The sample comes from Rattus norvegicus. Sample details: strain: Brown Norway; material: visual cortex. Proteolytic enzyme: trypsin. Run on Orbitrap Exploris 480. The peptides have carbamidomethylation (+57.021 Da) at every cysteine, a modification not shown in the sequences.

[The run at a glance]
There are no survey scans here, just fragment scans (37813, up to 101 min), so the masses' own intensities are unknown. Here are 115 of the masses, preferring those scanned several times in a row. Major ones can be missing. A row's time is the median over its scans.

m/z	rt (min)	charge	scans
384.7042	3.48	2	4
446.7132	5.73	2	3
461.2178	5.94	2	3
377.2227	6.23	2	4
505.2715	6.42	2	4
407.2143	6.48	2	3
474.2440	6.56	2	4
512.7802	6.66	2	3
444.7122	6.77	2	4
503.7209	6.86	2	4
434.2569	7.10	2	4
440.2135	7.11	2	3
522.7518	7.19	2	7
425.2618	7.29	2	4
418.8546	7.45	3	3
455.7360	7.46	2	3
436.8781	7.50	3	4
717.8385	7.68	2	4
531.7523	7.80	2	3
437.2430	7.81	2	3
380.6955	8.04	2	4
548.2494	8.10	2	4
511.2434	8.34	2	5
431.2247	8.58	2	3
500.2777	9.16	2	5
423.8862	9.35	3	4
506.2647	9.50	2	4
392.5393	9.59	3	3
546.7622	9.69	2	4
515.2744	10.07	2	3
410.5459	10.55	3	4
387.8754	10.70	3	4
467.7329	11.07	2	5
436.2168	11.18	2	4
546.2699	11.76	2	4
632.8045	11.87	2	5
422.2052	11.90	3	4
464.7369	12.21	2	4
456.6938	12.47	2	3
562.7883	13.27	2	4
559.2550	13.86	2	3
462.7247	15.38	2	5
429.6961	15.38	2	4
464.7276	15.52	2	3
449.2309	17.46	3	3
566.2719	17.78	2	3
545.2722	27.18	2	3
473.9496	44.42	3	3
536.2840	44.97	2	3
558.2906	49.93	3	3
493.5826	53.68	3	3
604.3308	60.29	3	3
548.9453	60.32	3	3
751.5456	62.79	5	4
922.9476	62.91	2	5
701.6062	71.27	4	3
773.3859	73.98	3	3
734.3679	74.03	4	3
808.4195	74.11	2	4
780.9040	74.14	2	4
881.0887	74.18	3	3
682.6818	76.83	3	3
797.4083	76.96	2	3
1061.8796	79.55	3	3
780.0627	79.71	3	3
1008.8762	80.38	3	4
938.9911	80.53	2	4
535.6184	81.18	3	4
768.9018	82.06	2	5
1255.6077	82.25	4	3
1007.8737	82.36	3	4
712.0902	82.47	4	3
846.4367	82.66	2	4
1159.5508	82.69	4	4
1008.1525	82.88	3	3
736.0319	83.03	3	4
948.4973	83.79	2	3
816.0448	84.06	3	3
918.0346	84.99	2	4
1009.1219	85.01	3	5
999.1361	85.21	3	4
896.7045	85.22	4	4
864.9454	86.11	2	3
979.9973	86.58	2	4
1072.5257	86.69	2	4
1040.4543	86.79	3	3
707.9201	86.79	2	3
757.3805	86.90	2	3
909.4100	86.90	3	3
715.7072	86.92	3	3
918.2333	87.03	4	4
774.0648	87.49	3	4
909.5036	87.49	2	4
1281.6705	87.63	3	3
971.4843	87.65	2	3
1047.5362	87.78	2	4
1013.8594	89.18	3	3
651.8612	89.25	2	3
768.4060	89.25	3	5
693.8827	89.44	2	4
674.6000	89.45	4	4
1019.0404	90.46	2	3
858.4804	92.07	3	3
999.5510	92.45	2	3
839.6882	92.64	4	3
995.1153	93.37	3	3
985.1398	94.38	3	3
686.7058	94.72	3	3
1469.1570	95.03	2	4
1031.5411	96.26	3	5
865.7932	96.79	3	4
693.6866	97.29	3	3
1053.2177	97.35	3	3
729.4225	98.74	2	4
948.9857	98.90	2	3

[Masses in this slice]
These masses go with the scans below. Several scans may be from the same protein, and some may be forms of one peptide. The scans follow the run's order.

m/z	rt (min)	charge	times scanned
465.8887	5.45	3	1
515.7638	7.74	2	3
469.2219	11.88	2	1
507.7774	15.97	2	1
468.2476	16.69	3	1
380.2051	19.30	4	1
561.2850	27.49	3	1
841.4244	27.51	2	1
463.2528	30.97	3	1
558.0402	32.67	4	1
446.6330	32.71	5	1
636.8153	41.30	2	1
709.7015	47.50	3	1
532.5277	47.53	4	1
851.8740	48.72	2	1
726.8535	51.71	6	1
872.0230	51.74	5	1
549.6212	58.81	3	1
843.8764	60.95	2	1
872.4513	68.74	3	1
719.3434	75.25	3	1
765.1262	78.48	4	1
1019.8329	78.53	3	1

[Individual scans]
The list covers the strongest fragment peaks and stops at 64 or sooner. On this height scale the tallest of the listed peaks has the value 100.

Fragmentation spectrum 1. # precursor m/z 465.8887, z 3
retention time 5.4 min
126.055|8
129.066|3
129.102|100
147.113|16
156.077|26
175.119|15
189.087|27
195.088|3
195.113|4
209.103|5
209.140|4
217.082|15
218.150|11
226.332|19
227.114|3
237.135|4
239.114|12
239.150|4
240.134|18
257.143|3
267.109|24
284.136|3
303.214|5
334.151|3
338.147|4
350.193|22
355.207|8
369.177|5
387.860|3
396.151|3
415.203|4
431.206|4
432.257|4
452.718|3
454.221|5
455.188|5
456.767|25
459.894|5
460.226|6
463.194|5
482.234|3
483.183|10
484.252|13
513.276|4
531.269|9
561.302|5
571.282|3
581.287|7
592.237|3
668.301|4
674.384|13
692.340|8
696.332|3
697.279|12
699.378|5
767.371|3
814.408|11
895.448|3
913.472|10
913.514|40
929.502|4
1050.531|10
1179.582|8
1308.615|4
Match: SEEHVDSKEHAK [very high]
Source protein: Microtubule-associated protein 2 (Map2, P15146)
Assigned peaks: 147.11: y1; 218.15: y2; 355.21: y3; 484.25: y4; 699.38: y6; 350.19: y6++; 814.41: y7; 913.47: y8; 1050.53: y9; 1179.58: y10; 1308.62: y11; 217.08: b2; 483.18: b4; 697.28: b6; 129.10: y1-H2O; 581.29: y10-H2O++; 189.09: a2; 455.19: a4; 338.15: internal EHA; 396.15: internal EEH; 482.23: internal SKEH

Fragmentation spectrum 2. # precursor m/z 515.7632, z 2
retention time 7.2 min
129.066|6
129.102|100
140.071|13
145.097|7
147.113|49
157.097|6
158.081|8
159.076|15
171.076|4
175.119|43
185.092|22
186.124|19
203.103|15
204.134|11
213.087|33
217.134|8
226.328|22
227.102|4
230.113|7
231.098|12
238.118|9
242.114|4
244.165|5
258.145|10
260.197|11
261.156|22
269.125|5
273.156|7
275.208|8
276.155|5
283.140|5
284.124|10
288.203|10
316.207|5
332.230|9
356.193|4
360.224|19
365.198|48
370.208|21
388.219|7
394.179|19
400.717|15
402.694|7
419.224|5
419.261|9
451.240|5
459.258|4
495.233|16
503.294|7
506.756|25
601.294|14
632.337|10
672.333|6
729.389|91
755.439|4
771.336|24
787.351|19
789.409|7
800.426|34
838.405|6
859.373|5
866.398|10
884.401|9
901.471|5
Match: ETAPERAEK [very high]
Source protein: Microtubule-associated protein 2 (Map2, P15146)
Assigned peaks: 147.11: y1; 276.16: y2; 503.29: y4; 632.34: y5; 729.39: y6; 365.20: y6++; 800.43: y7; 400.72: y7++; 901.47: y8; 451.24: y8++; 231.10: b2; 129.10: y1-H2O; 258.15: y2-H2O; 356.19: y6-H2O++; 213.09: b2-H2O; 284.12: b3-H2O; 866.40: b8-H2O; 203.10: a2; 506.76: p-H2O++; 227.10: internal PE

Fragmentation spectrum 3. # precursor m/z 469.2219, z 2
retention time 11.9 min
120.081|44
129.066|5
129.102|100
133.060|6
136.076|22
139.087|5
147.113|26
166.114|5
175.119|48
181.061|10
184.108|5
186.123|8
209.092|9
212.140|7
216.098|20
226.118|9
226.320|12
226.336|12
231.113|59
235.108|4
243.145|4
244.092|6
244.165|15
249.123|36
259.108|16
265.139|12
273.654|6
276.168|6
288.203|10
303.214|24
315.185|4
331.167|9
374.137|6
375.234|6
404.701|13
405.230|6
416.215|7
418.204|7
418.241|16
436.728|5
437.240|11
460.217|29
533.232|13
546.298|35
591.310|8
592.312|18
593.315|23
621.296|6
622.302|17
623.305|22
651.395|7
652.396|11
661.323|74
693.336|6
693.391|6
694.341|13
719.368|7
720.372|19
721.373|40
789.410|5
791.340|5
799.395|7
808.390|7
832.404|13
Match: EFDQDRK [very high]
Source protein: Microtubule-associated protein 2 (Map2, P15146)
Assigned peaks: 147.11: y1; 303.21: y2; 418.24: y3; 546.30: y4; 273.65: y4++; 661.32: y5; 331.17: y5++; 808.39: y6; 404.70: y6++; 791.34: b6; 129.10: y1-H2O; 265.14: y4-NH3++; 259.11: b2-H2O; 374.14: b3-H2O; 249.12: a2; 460.22: p-H2O++; 120.08: immonium F

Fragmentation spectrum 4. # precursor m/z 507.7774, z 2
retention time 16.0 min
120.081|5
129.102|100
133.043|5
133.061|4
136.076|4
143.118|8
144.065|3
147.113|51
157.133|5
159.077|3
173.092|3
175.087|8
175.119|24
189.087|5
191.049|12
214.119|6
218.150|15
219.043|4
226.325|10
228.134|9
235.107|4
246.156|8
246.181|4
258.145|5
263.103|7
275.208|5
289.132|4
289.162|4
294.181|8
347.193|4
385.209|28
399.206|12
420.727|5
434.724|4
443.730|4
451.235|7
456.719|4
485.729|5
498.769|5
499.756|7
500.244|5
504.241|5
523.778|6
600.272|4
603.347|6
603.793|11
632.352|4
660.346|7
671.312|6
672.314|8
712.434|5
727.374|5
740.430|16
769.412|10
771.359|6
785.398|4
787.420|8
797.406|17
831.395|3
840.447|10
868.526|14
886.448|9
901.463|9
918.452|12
Match: LNFREHAK [very high]
Source protein: Microtubule-associated protein 2 (Map2, P15146)
Assigned peaks: 147.11: y1; 218.15: y2; 787.42: y6; 901.46: y7; 451.24: y7++; 228.13: b2; 660.35: b5; 797.41: b6; 399.21: b6++; 434.72: b7++; 129.10: y1-H2O; 769.41: y6-H2O; 385.21: y6-H2O++; 632.35: a5; 498.77: p-H2O++; 120.08: immonium F

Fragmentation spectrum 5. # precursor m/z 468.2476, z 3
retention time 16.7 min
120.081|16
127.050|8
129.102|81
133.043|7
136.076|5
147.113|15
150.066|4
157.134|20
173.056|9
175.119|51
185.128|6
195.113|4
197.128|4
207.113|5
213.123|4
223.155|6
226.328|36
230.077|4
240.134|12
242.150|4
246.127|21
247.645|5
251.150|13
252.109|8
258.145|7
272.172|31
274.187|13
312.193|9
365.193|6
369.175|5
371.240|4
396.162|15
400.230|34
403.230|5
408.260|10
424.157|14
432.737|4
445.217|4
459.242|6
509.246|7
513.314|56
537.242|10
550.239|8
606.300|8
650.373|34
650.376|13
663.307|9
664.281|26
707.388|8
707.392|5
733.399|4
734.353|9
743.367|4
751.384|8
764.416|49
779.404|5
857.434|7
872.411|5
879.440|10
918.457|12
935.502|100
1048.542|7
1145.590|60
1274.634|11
Match: KEPSTVSRDEVR [very high]
Source protein: Microtubule-associated protein 2 (Map2, P15146)
Assigned peaks: 175.12: y1; 274.19: y2; 403.23: y3; 1048.54: y9; 1145.59: y10; 1274.63: y11; 258.15: b2; 365.19: b7++; 240.13: b2-H2O; 606.30: b11-NH3++

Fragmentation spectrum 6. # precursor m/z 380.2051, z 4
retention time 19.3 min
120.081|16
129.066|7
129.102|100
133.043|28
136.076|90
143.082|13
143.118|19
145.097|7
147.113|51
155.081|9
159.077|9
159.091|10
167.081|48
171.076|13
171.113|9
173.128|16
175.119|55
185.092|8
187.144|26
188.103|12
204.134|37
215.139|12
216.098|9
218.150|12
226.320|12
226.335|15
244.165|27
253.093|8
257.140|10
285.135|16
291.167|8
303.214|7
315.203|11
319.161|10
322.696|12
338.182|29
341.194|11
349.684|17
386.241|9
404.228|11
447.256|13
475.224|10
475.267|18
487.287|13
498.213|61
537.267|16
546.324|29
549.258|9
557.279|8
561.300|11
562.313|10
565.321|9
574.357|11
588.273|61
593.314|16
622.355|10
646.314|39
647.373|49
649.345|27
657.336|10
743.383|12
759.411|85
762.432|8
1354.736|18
Match: YTRPTHLSCVKR [very high]
Source protein: Microtubule-associated protein 2 (Map2, P15146)
Assigned peaks: 175.12: y1; 303.21: y2; 562.31: y4; 649.35: y5; 762.43: y6; 1354.74: y11; 133.04: immonium C(cam); 136.08: immonium Y

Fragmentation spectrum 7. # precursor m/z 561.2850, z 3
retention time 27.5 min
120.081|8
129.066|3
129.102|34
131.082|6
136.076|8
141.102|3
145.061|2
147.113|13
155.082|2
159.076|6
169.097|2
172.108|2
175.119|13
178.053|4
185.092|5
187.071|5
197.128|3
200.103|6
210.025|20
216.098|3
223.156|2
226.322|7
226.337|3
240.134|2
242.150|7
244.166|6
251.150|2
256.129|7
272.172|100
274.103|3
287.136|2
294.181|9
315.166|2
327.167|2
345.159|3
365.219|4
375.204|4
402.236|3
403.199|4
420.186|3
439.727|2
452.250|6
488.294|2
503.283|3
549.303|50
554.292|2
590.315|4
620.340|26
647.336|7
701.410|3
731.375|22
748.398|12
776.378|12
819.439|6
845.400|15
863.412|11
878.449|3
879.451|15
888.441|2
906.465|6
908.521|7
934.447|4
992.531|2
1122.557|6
Match: KTTATSGESAQAPSAFK [very high]
Source protein: Microtubule-associated protein 2 (Map2, P15146)
Assigned peaks: 147.11: y1; 294.18: y2; 365.22: y3; 452.25: y4; 549.30: y5; 620.34: y6; 748.40: y7; 819.44: y8; 906.47: y9; 402.24: b4; 503.28: b5; 590.32: b6; 647.34: b7; 776.38: b8; 863.41: b9; 934.45: b10; 129.10: y1-H2O; 731.38: y7-NH3; 315.17: b7-H2O++; 845.40: b9-H2O; 131.08: internal SA-CO; 141.10: internal AP-CO; 145.06: internal SG; 159.08: internal SA; 169.10: internal AP; 172.11: internal AQ-CO; 185.09: internal PS; 187.07: internal GE; 200.10: internal AQ; 256.13: internal APS; 274.10: internal SGE; 287.14: internal SAQ; 327.17: internal APSA; 403.20: internal PSAF; 120.08: immonium F

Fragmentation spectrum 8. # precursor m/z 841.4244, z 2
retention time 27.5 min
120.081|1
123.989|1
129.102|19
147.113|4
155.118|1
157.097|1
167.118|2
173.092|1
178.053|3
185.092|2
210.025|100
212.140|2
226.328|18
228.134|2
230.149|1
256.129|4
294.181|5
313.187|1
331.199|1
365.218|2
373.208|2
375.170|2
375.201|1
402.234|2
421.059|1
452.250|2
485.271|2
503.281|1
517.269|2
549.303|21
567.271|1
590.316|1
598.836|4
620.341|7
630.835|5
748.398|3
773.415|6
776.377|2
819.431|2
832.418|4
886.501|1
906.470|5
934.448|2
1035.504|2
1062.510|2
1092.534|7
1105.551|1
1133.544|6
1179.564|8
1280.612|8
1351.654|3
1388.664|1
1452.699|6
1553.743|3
Same neutral mass as scan 7, at another charge and at about the same time. Recurring here: that scan's y2, y3, y4, y5, y6, y7, y8 and y9.
Match: KTTATSGESAQAPSAFK [very high]
Source protein: Microtubule-associated protein 2 (Map2, P15146)
Assigned peaks: 147.11: y1; 294.18: y2; 365.22: y3; 452.25: y4; 549.30: y5; 620.34: y6; 748.40: y7; 819.43: y8; 906.47: y9; 1035.50: y10; 1092.53: y11; 1179.56: y12; 1280.61: y13; 1351.65: y14; 1452.70: y15; 1553.74: y16; 230.15: b2; 331.20: b3; 402.23: b4; 503.28: b5; 590.32: b6; 776.38: b8; 934.45: b10; 1062.51: b11; 1133.54: b12; 567.27: b12++; 1388.66: b15; 129.10: y1-H2O; 212.14: b2-H2O; 313.19: b3-H2O; 485.27: b5-H2O; 1105.55: a12; 832.42: p-H2O++; 256.13: internal APS; 120.08: immonium F

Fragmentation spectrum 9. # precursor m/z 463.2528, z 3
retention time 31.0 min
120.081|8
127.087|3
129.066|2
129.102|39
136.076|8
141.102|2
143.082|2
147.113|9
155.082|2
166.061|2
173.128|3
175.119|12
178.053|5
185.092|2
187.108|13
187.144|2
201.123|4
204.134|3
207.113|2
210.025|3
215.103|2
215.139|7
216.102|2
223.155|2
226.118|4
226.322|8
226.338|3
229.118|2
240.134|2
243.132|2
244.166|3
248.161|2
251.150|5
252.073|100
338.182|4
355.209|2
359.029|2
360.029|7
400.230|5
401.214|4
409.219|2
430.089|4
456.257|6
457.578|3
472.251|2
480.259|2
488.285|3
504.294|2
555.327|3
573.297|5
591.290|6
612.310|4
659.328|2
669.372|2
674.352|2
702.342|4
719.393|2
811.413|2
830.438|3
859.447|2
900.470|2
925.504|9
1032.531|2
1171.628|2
Match: ELITTKETAPER [high]
Source protein: Microtubule-associated protein 2 (Map2, P15146)
Assigned peaks: 175.12: y1; 401.21: y3; 472.25: y4; 573.30: y5; 702.34: y6; 830.44: y7; 1032.53: y9; 243.13: b2; 215.14: a2; 457.58: p-NH3+++

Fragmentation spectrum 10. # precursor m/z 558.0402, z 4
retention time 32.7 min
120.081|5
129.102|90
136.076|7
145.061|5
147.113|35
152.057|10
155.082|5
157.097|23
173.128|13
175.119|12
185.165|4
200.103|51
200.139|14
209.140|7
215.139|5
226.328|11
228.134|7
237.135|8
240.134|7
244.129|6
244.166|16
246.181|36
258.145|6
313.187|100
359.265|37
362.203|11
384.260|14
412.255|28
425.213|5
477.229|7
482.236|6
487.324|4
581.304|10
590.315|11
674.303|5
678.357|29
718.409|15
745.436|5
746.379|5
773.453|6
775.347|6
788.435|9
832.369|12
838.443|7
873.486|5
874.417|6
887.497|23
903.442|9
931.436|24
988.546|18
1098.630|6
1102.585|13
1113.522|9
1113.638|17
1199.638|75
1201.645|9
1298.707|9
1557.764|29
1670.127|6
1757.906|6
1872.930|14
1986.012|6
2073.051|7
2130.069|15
Match: VGSLDNAHHVPGGGNVKIDSQK [very high]
Source protein: Microtubule-associated protein 2 (Map2, P15146)
Assigned peaks: 147.11: y1; 362.20: y3; 477.23: y4; 590.32: y5; 718.41: y6; 988.55: y9; 1102.59: y11; 1199.64: y12; 1298.71: y13; 1757.91: y17; 1872.93: y18; 1986.01: y19; 2073.05: y20; 2130.07: y21; 157.10: b2; 244.13: b3; 931.44: b9; 258.15: y2-NH3; 129.10: a2; 903.44: a9; 482.24: internal PGGGNV

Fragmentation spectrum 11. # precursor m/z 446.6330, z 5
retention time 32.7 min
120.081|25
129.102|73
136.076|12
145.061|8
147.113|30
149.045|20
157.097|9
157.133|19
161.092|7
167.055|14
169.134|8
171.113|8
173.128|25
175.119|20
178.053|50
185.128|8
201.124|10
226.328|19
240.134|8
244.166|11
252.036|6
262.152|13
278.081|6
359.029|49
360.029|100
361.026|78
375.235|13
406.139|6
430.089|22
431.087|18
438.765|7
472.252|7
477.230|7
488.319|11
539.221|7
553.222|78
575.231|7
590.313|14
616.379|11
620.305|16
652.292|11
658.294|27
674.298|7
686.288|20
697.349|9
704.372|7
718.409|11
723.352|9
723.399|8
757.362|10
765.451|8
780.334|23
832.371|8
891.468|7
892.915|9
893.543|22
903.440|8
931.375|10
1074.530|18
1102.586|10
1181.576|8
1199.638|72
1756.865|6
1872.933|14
The same neutral mass as scan 10, at another charge and at about the same time. The peaks in common include that scan's b2, y1, y4, y5, y6, y11, y12 and y18.
Match: VGSLDNAHHVPGGGNVKIDSQK [high]
Source protein: Microtubule-associated protein 2 (Map2, P15146)
Assigned peaks: 147.11: y1; 477.23: y4; 590.31: y5; 718.41: y6; 1102.59: y11; 1199.64: y12; 1872.93: y18; 157.10: b2; 129.10: a2
Apparently also in the isolation window: TGEHNFVSCMR (3+, m/z 446.53): 175.12: y1; 539.22: b5; 553.22: y4; 652.29: y5; 686.29: b6

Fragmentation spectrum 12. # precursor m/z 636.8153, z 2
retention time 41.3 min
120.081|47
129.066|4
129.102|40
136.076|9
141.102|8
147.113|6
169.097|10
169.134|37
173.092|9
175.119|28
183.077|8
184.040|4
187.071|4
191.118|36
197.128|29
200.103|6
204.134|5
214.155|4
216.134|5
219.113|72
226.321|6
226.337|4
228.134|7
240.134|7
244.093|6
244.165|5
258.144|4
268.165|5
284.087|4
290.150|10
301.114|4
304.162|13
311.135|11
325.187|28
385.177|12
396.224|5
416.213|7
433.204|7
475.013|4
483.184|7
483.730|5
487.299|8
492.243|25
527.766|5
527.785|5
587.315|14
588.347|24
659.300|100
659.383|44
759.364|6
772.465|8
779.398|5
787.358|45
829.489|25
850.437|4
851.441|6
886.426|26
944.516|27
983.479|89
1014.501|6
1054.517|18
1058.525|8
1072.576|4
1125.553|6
Match: FAAPVQPEEER [very high]
Source protein: Microtubule-associated protein 2 (Map2, P15146)
Assigned peaks: 175.12: y1; 304.16: y2; 433.20: y3; 659.30: y5; 787.36: y6; 886.43: y7; 983.48: y8; 492.24: y8++; 1054.52: y9; 527.77: y9++; 1125.55: y10; 219.11: b2; 290.15: b3; 385.18: y6-H2O++; 483.73: y8-NH3++; 191.12: a2; 141.10: internal AP-CO; 169.10: internal AP; 169.13: internal PV-CO; 197.13: internal PV; 228.13: internal VQ; 240.13: internal AAP; 268.17: internal APV; 325.19: internal PVQ; 396.22: internal APVQ; 120.08: immonium F
Apparently also in the isolation window: EAQDGLATAQLR (2+, m/z 636.83): 487.30: y4; 588.35: y5; 659.38: y6; 772.47: y7; 829.49: y8; 944.52: y9; 1072.58: y10

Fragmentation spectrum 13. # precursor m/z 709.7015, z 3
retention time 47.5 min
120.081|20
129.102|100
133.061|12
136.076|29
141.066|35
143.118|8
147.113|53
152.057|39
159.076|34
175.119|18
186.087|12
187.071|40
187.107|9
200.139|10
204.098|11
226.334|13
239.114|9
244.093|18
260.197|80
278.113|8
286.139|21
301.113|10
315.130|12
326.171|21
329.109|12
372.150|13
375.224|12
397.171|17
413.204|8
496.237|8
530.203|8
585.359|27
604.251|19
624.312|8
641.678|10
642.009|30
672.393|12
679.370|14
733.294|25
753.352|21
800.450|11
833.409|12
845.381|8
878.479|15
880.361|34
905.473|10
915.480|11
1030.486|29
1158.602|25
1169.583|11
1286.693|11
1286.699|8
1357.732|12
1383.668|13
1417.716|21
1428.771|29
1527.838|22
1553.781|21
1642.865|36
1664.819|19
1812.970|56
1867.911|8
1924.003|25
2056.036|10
Match: ADQGLDVAAKKDDQSPLDIK [very high]
Source protein: Microtubule-associated protein 2 (Map2, P15146)
Assigned peaks: 147.11: y1; 260.20: y2; 375.22: y3; 585.36: y5; 672.39: y6; 800.45: y7; 915.48: y8; 1158.60: y10; 1286.69: y11; 1357.73: y12; 679.37: y12++; 1428.77: y13; 1527.84: y14; 1642.87: y15; 878.48: y16++; 1812.97: y17; 187.07: b2; 315.13: b3; 372.15: b4; 1867.91: b18; 129.10: y1-H2O; 1924.00: y18-NH3; 159.08: a2; 186.09: internal QG; 200.14: internal AK; 244.09: internal DQ; 286.14: internal GLD; 301.11: internal DQG; 326.17: internal PLD; 413.20: internal SPLD

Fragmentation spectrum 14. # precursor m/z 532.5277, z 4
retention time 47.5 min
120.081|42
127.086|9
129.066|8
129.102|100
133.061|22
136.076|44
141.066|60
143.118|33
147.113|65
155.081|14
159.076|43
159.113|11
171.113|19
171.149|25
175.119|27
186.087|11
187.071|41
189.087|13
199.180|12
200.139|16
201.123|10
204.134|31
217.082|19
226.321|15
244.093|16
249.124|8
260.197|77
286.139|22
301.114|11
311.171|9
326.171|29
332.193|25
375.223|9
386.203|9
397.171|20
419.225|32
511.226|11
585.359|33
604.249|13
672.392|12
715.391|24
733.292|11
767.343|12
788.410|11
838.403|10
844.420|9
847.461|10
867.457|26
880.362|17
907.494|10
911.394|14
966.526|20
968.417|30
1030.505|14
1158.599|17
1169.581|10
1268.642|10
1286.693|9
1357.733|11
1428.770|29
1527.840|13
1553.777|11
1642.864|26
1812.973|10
Same neutral mass as scan 13, at another charge and at about the same time. The peaks in common include scan 13's y6, y10, y11, y12, y13, y14, y15 and y17.
Match: ADQGLDVAAKKDDQSPLDIK [very high]
Source protein: Microtubule-associated protein 2 (Map2, P15146)
Assigned peaks: 147.11: y1; 260.20: y2; 375.22: y3; 585.36: y5; 672.39: y6; 1030.51: y9; 1158.60: y10; 1286.69: y11; 1357.73: y12; 1428.77: y13; 1527.84: y14; 1642.86: y15; 1812.97: y17; 187.07: b2; 129.10: y1-H2O; 159.08: a2; 286.14: internal GLD; 301.11: internal DQG; 326.17: internal PLD

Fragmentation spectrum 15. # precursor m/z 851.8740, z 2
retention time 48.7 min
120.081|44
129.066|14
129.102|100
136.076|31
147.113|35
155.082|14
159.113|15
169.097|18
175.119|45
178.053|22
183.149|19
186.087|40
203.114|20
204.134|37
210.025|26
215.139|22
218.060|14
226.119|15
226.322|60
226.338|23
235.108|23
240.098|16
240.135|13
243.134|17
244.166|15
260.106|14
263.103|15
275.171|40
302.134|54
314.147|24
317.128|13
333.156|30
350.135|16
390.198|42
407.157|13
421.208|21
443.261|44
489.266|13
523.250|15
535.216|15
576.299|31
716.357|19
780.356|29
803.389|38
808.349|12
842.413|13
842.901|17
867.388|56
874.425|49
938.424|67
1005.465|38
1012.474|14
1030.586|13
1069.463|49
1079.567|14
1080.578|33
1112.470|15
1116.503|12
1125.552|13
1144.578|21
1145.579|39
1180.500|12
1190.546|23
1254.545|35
Match: VSDFGQMASGM[Oxidation]SVDAGK [very high]
Source protein: Microtubule-associated protein 2 (Map2, P15146)
Assigned peaks: 147.11: y1; 204.13: y2; 275.17: y3; 390.20: y4; 489.27: y5; 576.30: y6; 780.36: y8; 867.39: y9; 938.42: y10; 1069.46: y11; 1254.55: y13; 302.13: b3; 129.10: y1-H2O; 716.36: y8-CH4SO; 803.39: y9-CH4SO; 874.43: y10-CH4SO; 1005.47: y11-CH4SO; 1180.50: y12-NH3; 1190.55: y13-CH4SO; 169.10: b2-H2O; 159.11: a2; 317.13: internal GQM; 333.16: internal FGQ; 350.14: internal SDF; 407.16: internal SDFG; 120.08: immonium F

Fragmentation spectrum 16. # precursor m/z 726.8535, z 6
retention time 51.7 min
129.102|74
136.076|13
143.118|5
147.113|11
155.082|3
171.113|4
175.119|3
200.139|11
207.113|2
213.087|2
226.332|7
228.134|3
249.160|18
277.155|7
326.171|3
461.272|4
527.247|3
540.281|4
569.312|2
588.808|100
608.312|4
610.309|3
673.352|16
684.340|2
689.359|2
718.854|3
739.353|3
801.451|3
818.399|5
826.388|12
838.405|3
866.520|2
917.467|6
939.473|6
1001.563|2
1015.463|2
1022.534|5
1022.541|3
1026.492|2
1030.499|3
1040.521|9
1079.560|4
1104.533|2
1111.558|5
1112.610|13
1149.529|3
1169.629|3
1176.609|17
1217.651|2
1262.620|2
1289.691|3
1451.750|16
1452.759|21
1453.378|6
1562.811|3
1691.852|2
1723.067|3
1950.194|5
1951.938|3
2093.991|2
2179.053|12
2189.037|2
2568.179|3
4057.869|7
Match: VAKPDLVHQEAVDKEESYESSGEHESLTMESLKPDEGKK [high]
Source protein: Microtubule-associated protein 2 (Map2, P15146)
Assigned peaks: 147.11: y1; 461.27: y4; 673.35: y6; 801.45: y7; 1001.56: y9; 1562.81: y14; 1691.85: y15; 610.31: y16+++; 2189.04: y20; 2568.18: y23; 4057.87: y36; 171.11: b2; 129.10: y1-H2O; 143.12: a2; 136.08: immonium Y
Apparently also in the isolation window: YLPGPLQDM[Oxidation]FKK (2+, m/z 726.88): 277.16: b2; 569.31: y4; 684.34: y5; 1022.53: y8; 1079.56: y9; 1176.61: y10; 1289.69: y11

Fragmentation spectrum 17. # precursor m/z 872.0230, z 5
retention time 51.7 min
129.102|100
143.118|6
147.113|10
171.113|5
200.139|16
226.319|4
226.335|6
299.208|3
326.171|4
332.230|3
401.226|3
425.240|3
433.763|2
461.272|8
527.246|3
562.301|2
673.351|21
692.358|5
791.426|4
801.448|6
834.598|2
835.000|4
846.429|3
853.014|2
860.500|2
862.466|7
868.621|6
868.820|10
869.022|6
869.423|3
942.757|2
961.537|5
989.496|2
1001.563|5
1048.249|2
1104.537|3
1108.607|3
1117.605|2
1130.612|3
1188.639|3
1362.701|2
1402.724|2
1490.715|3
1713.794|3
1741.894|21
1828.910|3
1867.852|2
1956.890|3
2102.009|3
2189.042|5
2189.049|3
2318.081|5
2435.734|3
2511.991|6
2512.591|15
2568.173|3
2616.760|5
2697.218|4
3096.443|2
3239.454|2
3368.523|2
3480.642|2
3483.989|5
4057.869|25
Same neutral mass as scan 16, at another charge and at about the same time. The peaks in common include scan 16's y1, y4, y6, y7, y9, y20, y23 and y36.
Match: VAKPDLVHQEAVDKEESYESSGEHESLTMESLKPDEGKK [very high]
Source protein: Microtubule-associated protein 2 (Map2, P15146)
Assigned peaks: 147.11: y1; 332.23: y3; 461.27: y4; 673.35: y6; 801.45: y7; 401.23: y7++; 1001.56: y9; 1130.61: y10; 1362.70: y12; 846.43: y15++; 1828.91: y16; 2102.01: y19; 2189.04: y20; 2318.08: y21; 2568.17: y23; 2697.22: y24; 942.76: y25+++; 3368.52: y30; 4057.87: y36; 171.11: b2; 299.21: b3; 860.50: b8; 1117.61: b10; 1188.64: b11; 1402.72: b13; 129.10: y1-H2O; 143.12: a2; 868.62: p-NH3^5; 326.17: internal PDL; 425.24: internal PDLV; 527.25: internal PDEGK; 562.30: internal PDLVH; 868.82: p-NH3^5 M+1; 869.02: p-NH3^5 M+2

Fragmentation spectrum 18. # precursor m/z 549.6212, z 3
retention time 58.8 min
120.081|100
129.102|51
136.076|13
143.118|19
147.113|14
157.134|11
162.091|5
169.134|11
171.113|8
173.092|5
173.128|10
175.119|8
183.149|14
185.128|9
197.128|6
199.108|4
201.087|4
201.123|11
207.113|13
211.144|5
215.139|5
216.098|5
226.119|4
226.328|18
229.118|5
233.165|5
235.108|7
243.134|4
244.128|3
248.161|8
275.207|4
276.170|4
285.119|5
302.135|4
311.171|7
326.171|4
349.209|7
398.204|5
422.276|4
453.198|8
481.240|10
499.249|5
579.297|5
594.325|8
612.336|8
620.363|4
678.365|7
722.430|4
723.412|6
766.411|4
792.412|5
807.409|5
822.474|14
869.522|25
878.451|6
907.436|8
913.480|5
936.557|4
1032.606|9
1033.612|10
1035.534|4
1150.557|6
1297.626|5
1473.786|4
Match: GLSSVPEVAEVETTTK [high]
Source protein: Microtubule-associated protein 2 (Map2, P15146)
Assigned peaks: 147.11: y1; 248.16: y2; 349.21: y3; 579.30: y5; 678.37: y6; 807.41: y7; 878.45: y8; 171.11: b2; 129.10: y1-H2O; 143.12: a2

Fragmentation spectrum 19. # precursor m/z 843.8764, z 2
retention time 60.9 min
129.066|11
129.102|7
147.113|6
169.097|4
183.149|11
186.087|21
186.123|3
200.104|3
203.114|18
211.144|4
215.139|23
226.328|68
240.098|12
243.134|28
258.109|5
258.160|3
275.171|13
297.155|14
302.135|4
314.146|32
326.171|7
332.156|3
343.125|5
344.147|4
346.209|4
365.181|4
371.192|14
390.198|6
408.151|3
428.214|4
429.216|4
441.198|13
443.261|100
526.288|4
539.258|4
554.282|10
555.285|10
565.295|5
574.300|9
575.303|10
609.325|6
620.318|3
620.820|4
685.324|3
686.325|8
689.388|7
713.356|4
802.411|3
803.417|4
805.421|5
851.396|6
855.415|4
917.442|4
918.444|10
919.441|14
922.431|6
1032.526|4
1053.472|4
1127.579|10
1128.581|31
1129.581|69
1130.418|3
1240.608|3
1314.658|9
Compared with scan 15, the neutral mass is about 16.00 Da lighter. Shared peaks include that scan's b3, y1, y3 and y4. Moved by the same mass: that scan's y9 to 851.40, y10 to 922.43, y11 to 1053.47.
Match: VSDFGQMASGMSVDAGK [high]
Source protein: Microtubule-associated protein 2 (Map2, P15146)
Assigned peaks: 147.11: y1; 275.17: y3; 390.20: y4; 851.40: y9; 922.43: y10; 1053.47: y11; 302.14: b3; 129.10: y1-H2O; 186.12: y2-H2O; 169.10: b2-H2O

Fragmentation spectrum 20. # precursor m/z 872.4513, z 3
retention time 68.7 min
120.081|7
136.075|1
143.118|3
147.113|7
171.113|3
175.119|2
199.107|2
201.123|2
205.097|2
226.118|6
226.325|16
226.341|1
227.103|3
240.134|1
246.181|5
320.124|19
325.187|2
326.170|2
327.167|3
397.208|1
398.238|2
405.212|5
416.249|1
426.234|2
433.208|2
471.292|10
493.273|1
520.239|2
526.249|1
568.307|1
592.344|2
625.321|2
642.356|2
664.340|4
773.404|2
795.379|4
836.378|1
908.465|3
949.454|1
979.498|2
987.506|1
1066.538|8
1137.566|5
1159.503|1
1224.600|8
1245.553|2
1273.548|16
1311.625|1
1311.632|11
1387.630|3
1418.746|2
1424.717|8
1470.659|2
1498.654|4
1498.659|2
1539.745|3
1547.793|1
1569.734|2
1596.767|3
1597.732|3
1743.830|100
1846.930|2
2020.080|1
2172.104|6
Against scan 18, this peptide measures about 968.49 Da heavier. Shared peaks include that scan's b2 and y1. Shifted by that mass: that scan's y5 to 1547.79 (y15 here), y8 to 1846.93 (y18 here).
Match: GLSSVPEVAEVETTTKADQGLDVAAK [high]
Source protein: Microtubule-associated protein 2 (Map2, P15146)
Assigned peaks: 147.11: y1; 987.51: y10; 1418.75: y14; 1547.79: y15; 1846.93: y18; 2172.10: y21; 171.11: b2; 201.12: y2-NH3; 240.13: b3-H2O; 327.17: b4-H2O; 426.23: b5-H2O; 143.12: a2

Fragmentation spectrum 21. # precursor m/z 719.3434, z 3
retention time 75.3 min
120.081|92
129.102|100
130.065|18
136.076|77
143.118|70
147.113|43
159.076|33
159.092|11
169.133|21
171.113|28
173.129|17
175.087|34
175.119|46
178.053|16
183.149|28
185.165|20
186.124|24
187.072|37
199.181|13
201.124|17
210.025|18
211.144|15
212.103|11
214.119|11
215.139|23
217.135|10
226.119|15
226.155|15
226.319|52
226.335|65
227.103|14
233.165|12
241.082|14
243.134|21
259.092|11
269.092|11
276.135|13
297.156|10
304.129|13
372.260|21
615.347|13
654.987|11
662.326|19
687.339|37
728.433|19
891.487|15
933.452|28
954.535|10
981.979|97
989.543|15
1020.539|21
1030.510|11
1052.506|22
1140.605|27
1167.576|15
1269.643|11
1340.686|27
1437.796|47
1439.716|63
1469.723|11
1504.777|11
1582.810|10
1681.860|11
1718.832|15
Match: GEEEEIEAEGEYDKLLFR [high]
Source protein: Microtubule-associated protein 2 (Map2, P15146)
Assigned peaks: 175.12: y1; 954.54: y7; 1140.61: y9; 1269.64: y10; 1340.69: y11; 1469.72: y12; 1582.81: y13; 187.07: b2; 159.08: a2; 120.08: immonium F; 136.08: immonium Y

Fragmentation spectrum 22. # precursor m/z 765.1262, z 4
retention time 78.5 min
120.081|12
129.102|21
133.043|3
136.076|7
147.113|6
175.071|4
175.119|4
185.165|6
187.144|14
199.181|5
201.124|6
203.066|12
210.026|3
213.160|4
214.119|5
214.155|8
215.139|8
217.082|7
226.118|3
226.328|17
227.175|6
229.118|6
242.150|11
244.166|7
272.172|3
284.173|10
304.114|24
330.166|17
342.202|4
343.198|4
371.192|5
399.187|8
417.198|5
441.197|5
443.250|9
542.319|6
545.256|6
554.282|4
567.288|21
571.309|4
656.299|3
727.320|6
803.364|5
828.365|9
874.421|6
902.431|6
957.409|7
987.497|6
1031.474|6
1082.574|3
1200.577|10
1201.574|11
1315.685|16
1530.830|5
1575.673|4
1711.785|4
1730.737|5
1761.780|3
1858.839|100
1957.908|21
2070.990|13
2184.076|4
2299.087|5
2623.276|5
Match: SDTLQITDLLVPGSREEFVETCPGEHK [very high]
Source protein: Microtubule-associated protein 2 (Map2, P15146)
Assigned peaks: 147.11: y1; 284.17: y2; 567.29: y5; 727.32: y6; 828.37: y7; 957.41: y8; 1761.78: y15; 1858.84: y16; 1957.91: y17; 2070.99: y18; 2184.08: y19; 2299.09: y20; 1200.58: y21++; 203.07: b2; 304.11: b3; 417.20: b4; 545.26: b5; 874.42: b8; 987.50: b9; 129.10: y1-H2O; 2623.28: y23-H2O; 399.19: b4-H2O; 1082.57: b10-H2O; 175.07: a2; 185.17: internal LV-CO; 187.14: internal TL-CO; 199.18: internal LL-CO; 201.12: internal DL-CO; 213.16: internal LV; 214.16: internal LQ-CO; 215.14: internal TL; 217.08: internal DT; 227.18: internal LL; 229.12: internal DL; 242.15: internal LQ; 330.17: internal DTL; 342.20: internal DLL; 343.20: internal TLQ; 443.25: internal ITDL; 656.30: internal PGSREE; 120.08: immonium F; 133.04: immonium C(cam)

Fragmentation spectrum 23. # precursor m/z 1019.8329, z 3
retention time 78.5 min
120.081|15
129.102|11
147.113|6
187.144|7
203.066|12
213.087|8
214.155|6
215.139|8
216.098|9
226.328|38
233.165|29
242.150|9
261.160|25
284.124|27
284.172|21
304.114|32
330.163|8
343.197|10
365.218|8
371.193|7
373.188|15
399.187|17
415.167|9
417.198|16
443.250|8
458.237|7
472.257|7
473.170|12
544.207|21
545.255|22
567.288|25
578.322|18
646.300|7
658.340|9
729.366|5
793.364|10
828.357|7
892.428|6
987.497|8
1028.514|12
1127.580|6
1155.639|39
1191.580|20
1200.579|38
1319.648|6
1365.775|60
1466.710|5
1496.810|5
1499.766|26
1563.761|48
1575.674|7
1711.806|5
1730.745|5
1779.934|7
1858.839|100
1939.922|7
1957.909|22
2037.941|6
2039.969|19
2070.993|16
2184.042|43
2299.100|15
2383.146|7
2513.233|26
Same neutral mass as scan 22, in a different charge state and at about the same time. Shared peaks include scan 22's y1, y2, y5, y16, y17, y18, y20 and y21++.
Match: SDTLQITDLLVPGSREEFVETCPGEHK [very high]
Source protein: Microtubule-associated protein 2 (Map2, P15146)
Assigned peaks: 147.11: y1; 284.17: y2; 567.29: y5; 1858.84: y16; 1957.91: y17; 2070.99: y18; 2299.10: y20; 1200.58: y21++; 2513.23: y22; 203.07: b2; 304.11: b3; 417.20: b4; 545.26: b5; 658.34: b6; 987.50: b9; 129.10: y1-H2O; 1191.58: y21-H2O++; 399.19: b4-H2O; 187.14: internal TL-CO; 214.16: internal LQ-CO; 215.14: internal TL; 242.15: internal LQ; 284.12: internal PGE; 330.16: internal DTL; 343.20: internal TLQ; 443.25: internal ITDL; 120.08: immonium F
Apparently also in the isolation window: FLSQPFQVAEVFTGHM[Oxidation]GK (2+, m/z 1020.01): 261.16: b2; 646.30: y6; 793.36: y7; 1319.65: y12; 1466.71: y13; 1563.76: y14

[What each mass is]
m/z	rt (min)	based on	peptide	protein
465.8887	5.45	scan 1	SEEHVDSKEHAK	Map2
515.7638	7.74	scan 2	ETAPERAEK	Map2
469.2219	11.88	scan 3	EFDQDRK	Map2
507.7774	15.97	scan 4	LNFREHAK	Map2
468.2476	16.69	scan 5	KEPSTVSRDEVR	Map2
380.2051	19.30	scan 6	YTRPTHLSCVKR	Map2
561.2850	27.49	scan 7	KTTATSGESAQAPSAFK	Map2
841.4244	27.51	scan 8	KTTATSGESAQAPSAFK	Map2
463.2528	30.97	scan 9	ELITTKETAPER	Map2
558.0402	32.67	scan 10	VGSLDNAHHVPGGGNVKIDSQK	Map2
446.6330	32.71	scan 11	VGSLDNAHHVPGGGNVKIDSQK	Map2
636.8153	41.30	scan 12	FAAPVQPEEER	Map2
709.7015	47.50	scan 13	ADQGLDVAAKKDDQSPLDIK	Map2
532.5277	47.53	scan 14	ADQGLDVAAKKDDQSPLDIK	Map2
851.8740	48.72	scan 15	VSDFGQMASGM[Oxidation]SVDAGK	Map2
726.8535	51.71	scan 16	VAKPDLVHQEAVDKEESYESSGEHESLTMESLKPDEGKK	Map2
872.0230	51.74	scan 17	VAKPDLVHQEAVDKEESYESSGEHESLTMESLKPDEGKK	Map2
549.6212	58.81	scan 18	GLSSVPEVAEVETTTK	Map2
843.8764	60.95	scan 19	VSDFGQMASGMSVDAGK	Map2
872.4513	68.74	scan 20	GLSSVPEVAEVETTTKADQGLDVAAK	Map2
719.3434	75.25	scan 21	GEEEEIEAEGEYDKLLFR	Map2
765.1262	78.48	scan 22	SDTLQITDLLVPGSREEFVETCPGEHK	Map2
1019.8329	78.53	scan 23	SDTLQITDLLVPGSREEFVETCPGEHK	Map2

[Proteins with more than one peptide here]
- Scans 1, 2, 3, 4, 5, 6, 7, 8, 9, 10, 11, 12, 13, 14, 15, 16, 17, 18, 19, 20, 21, 22 and 23: 17 peptides of Microtubule-associated protein 2 (Map2, P15146). These scans cover residues 952-958, 970-981, 1006-1073, 1121-1159, 1241-1285, 1318-1328, 1455-1466, 1500-1528 and 1774-1803 of its 1861 residues.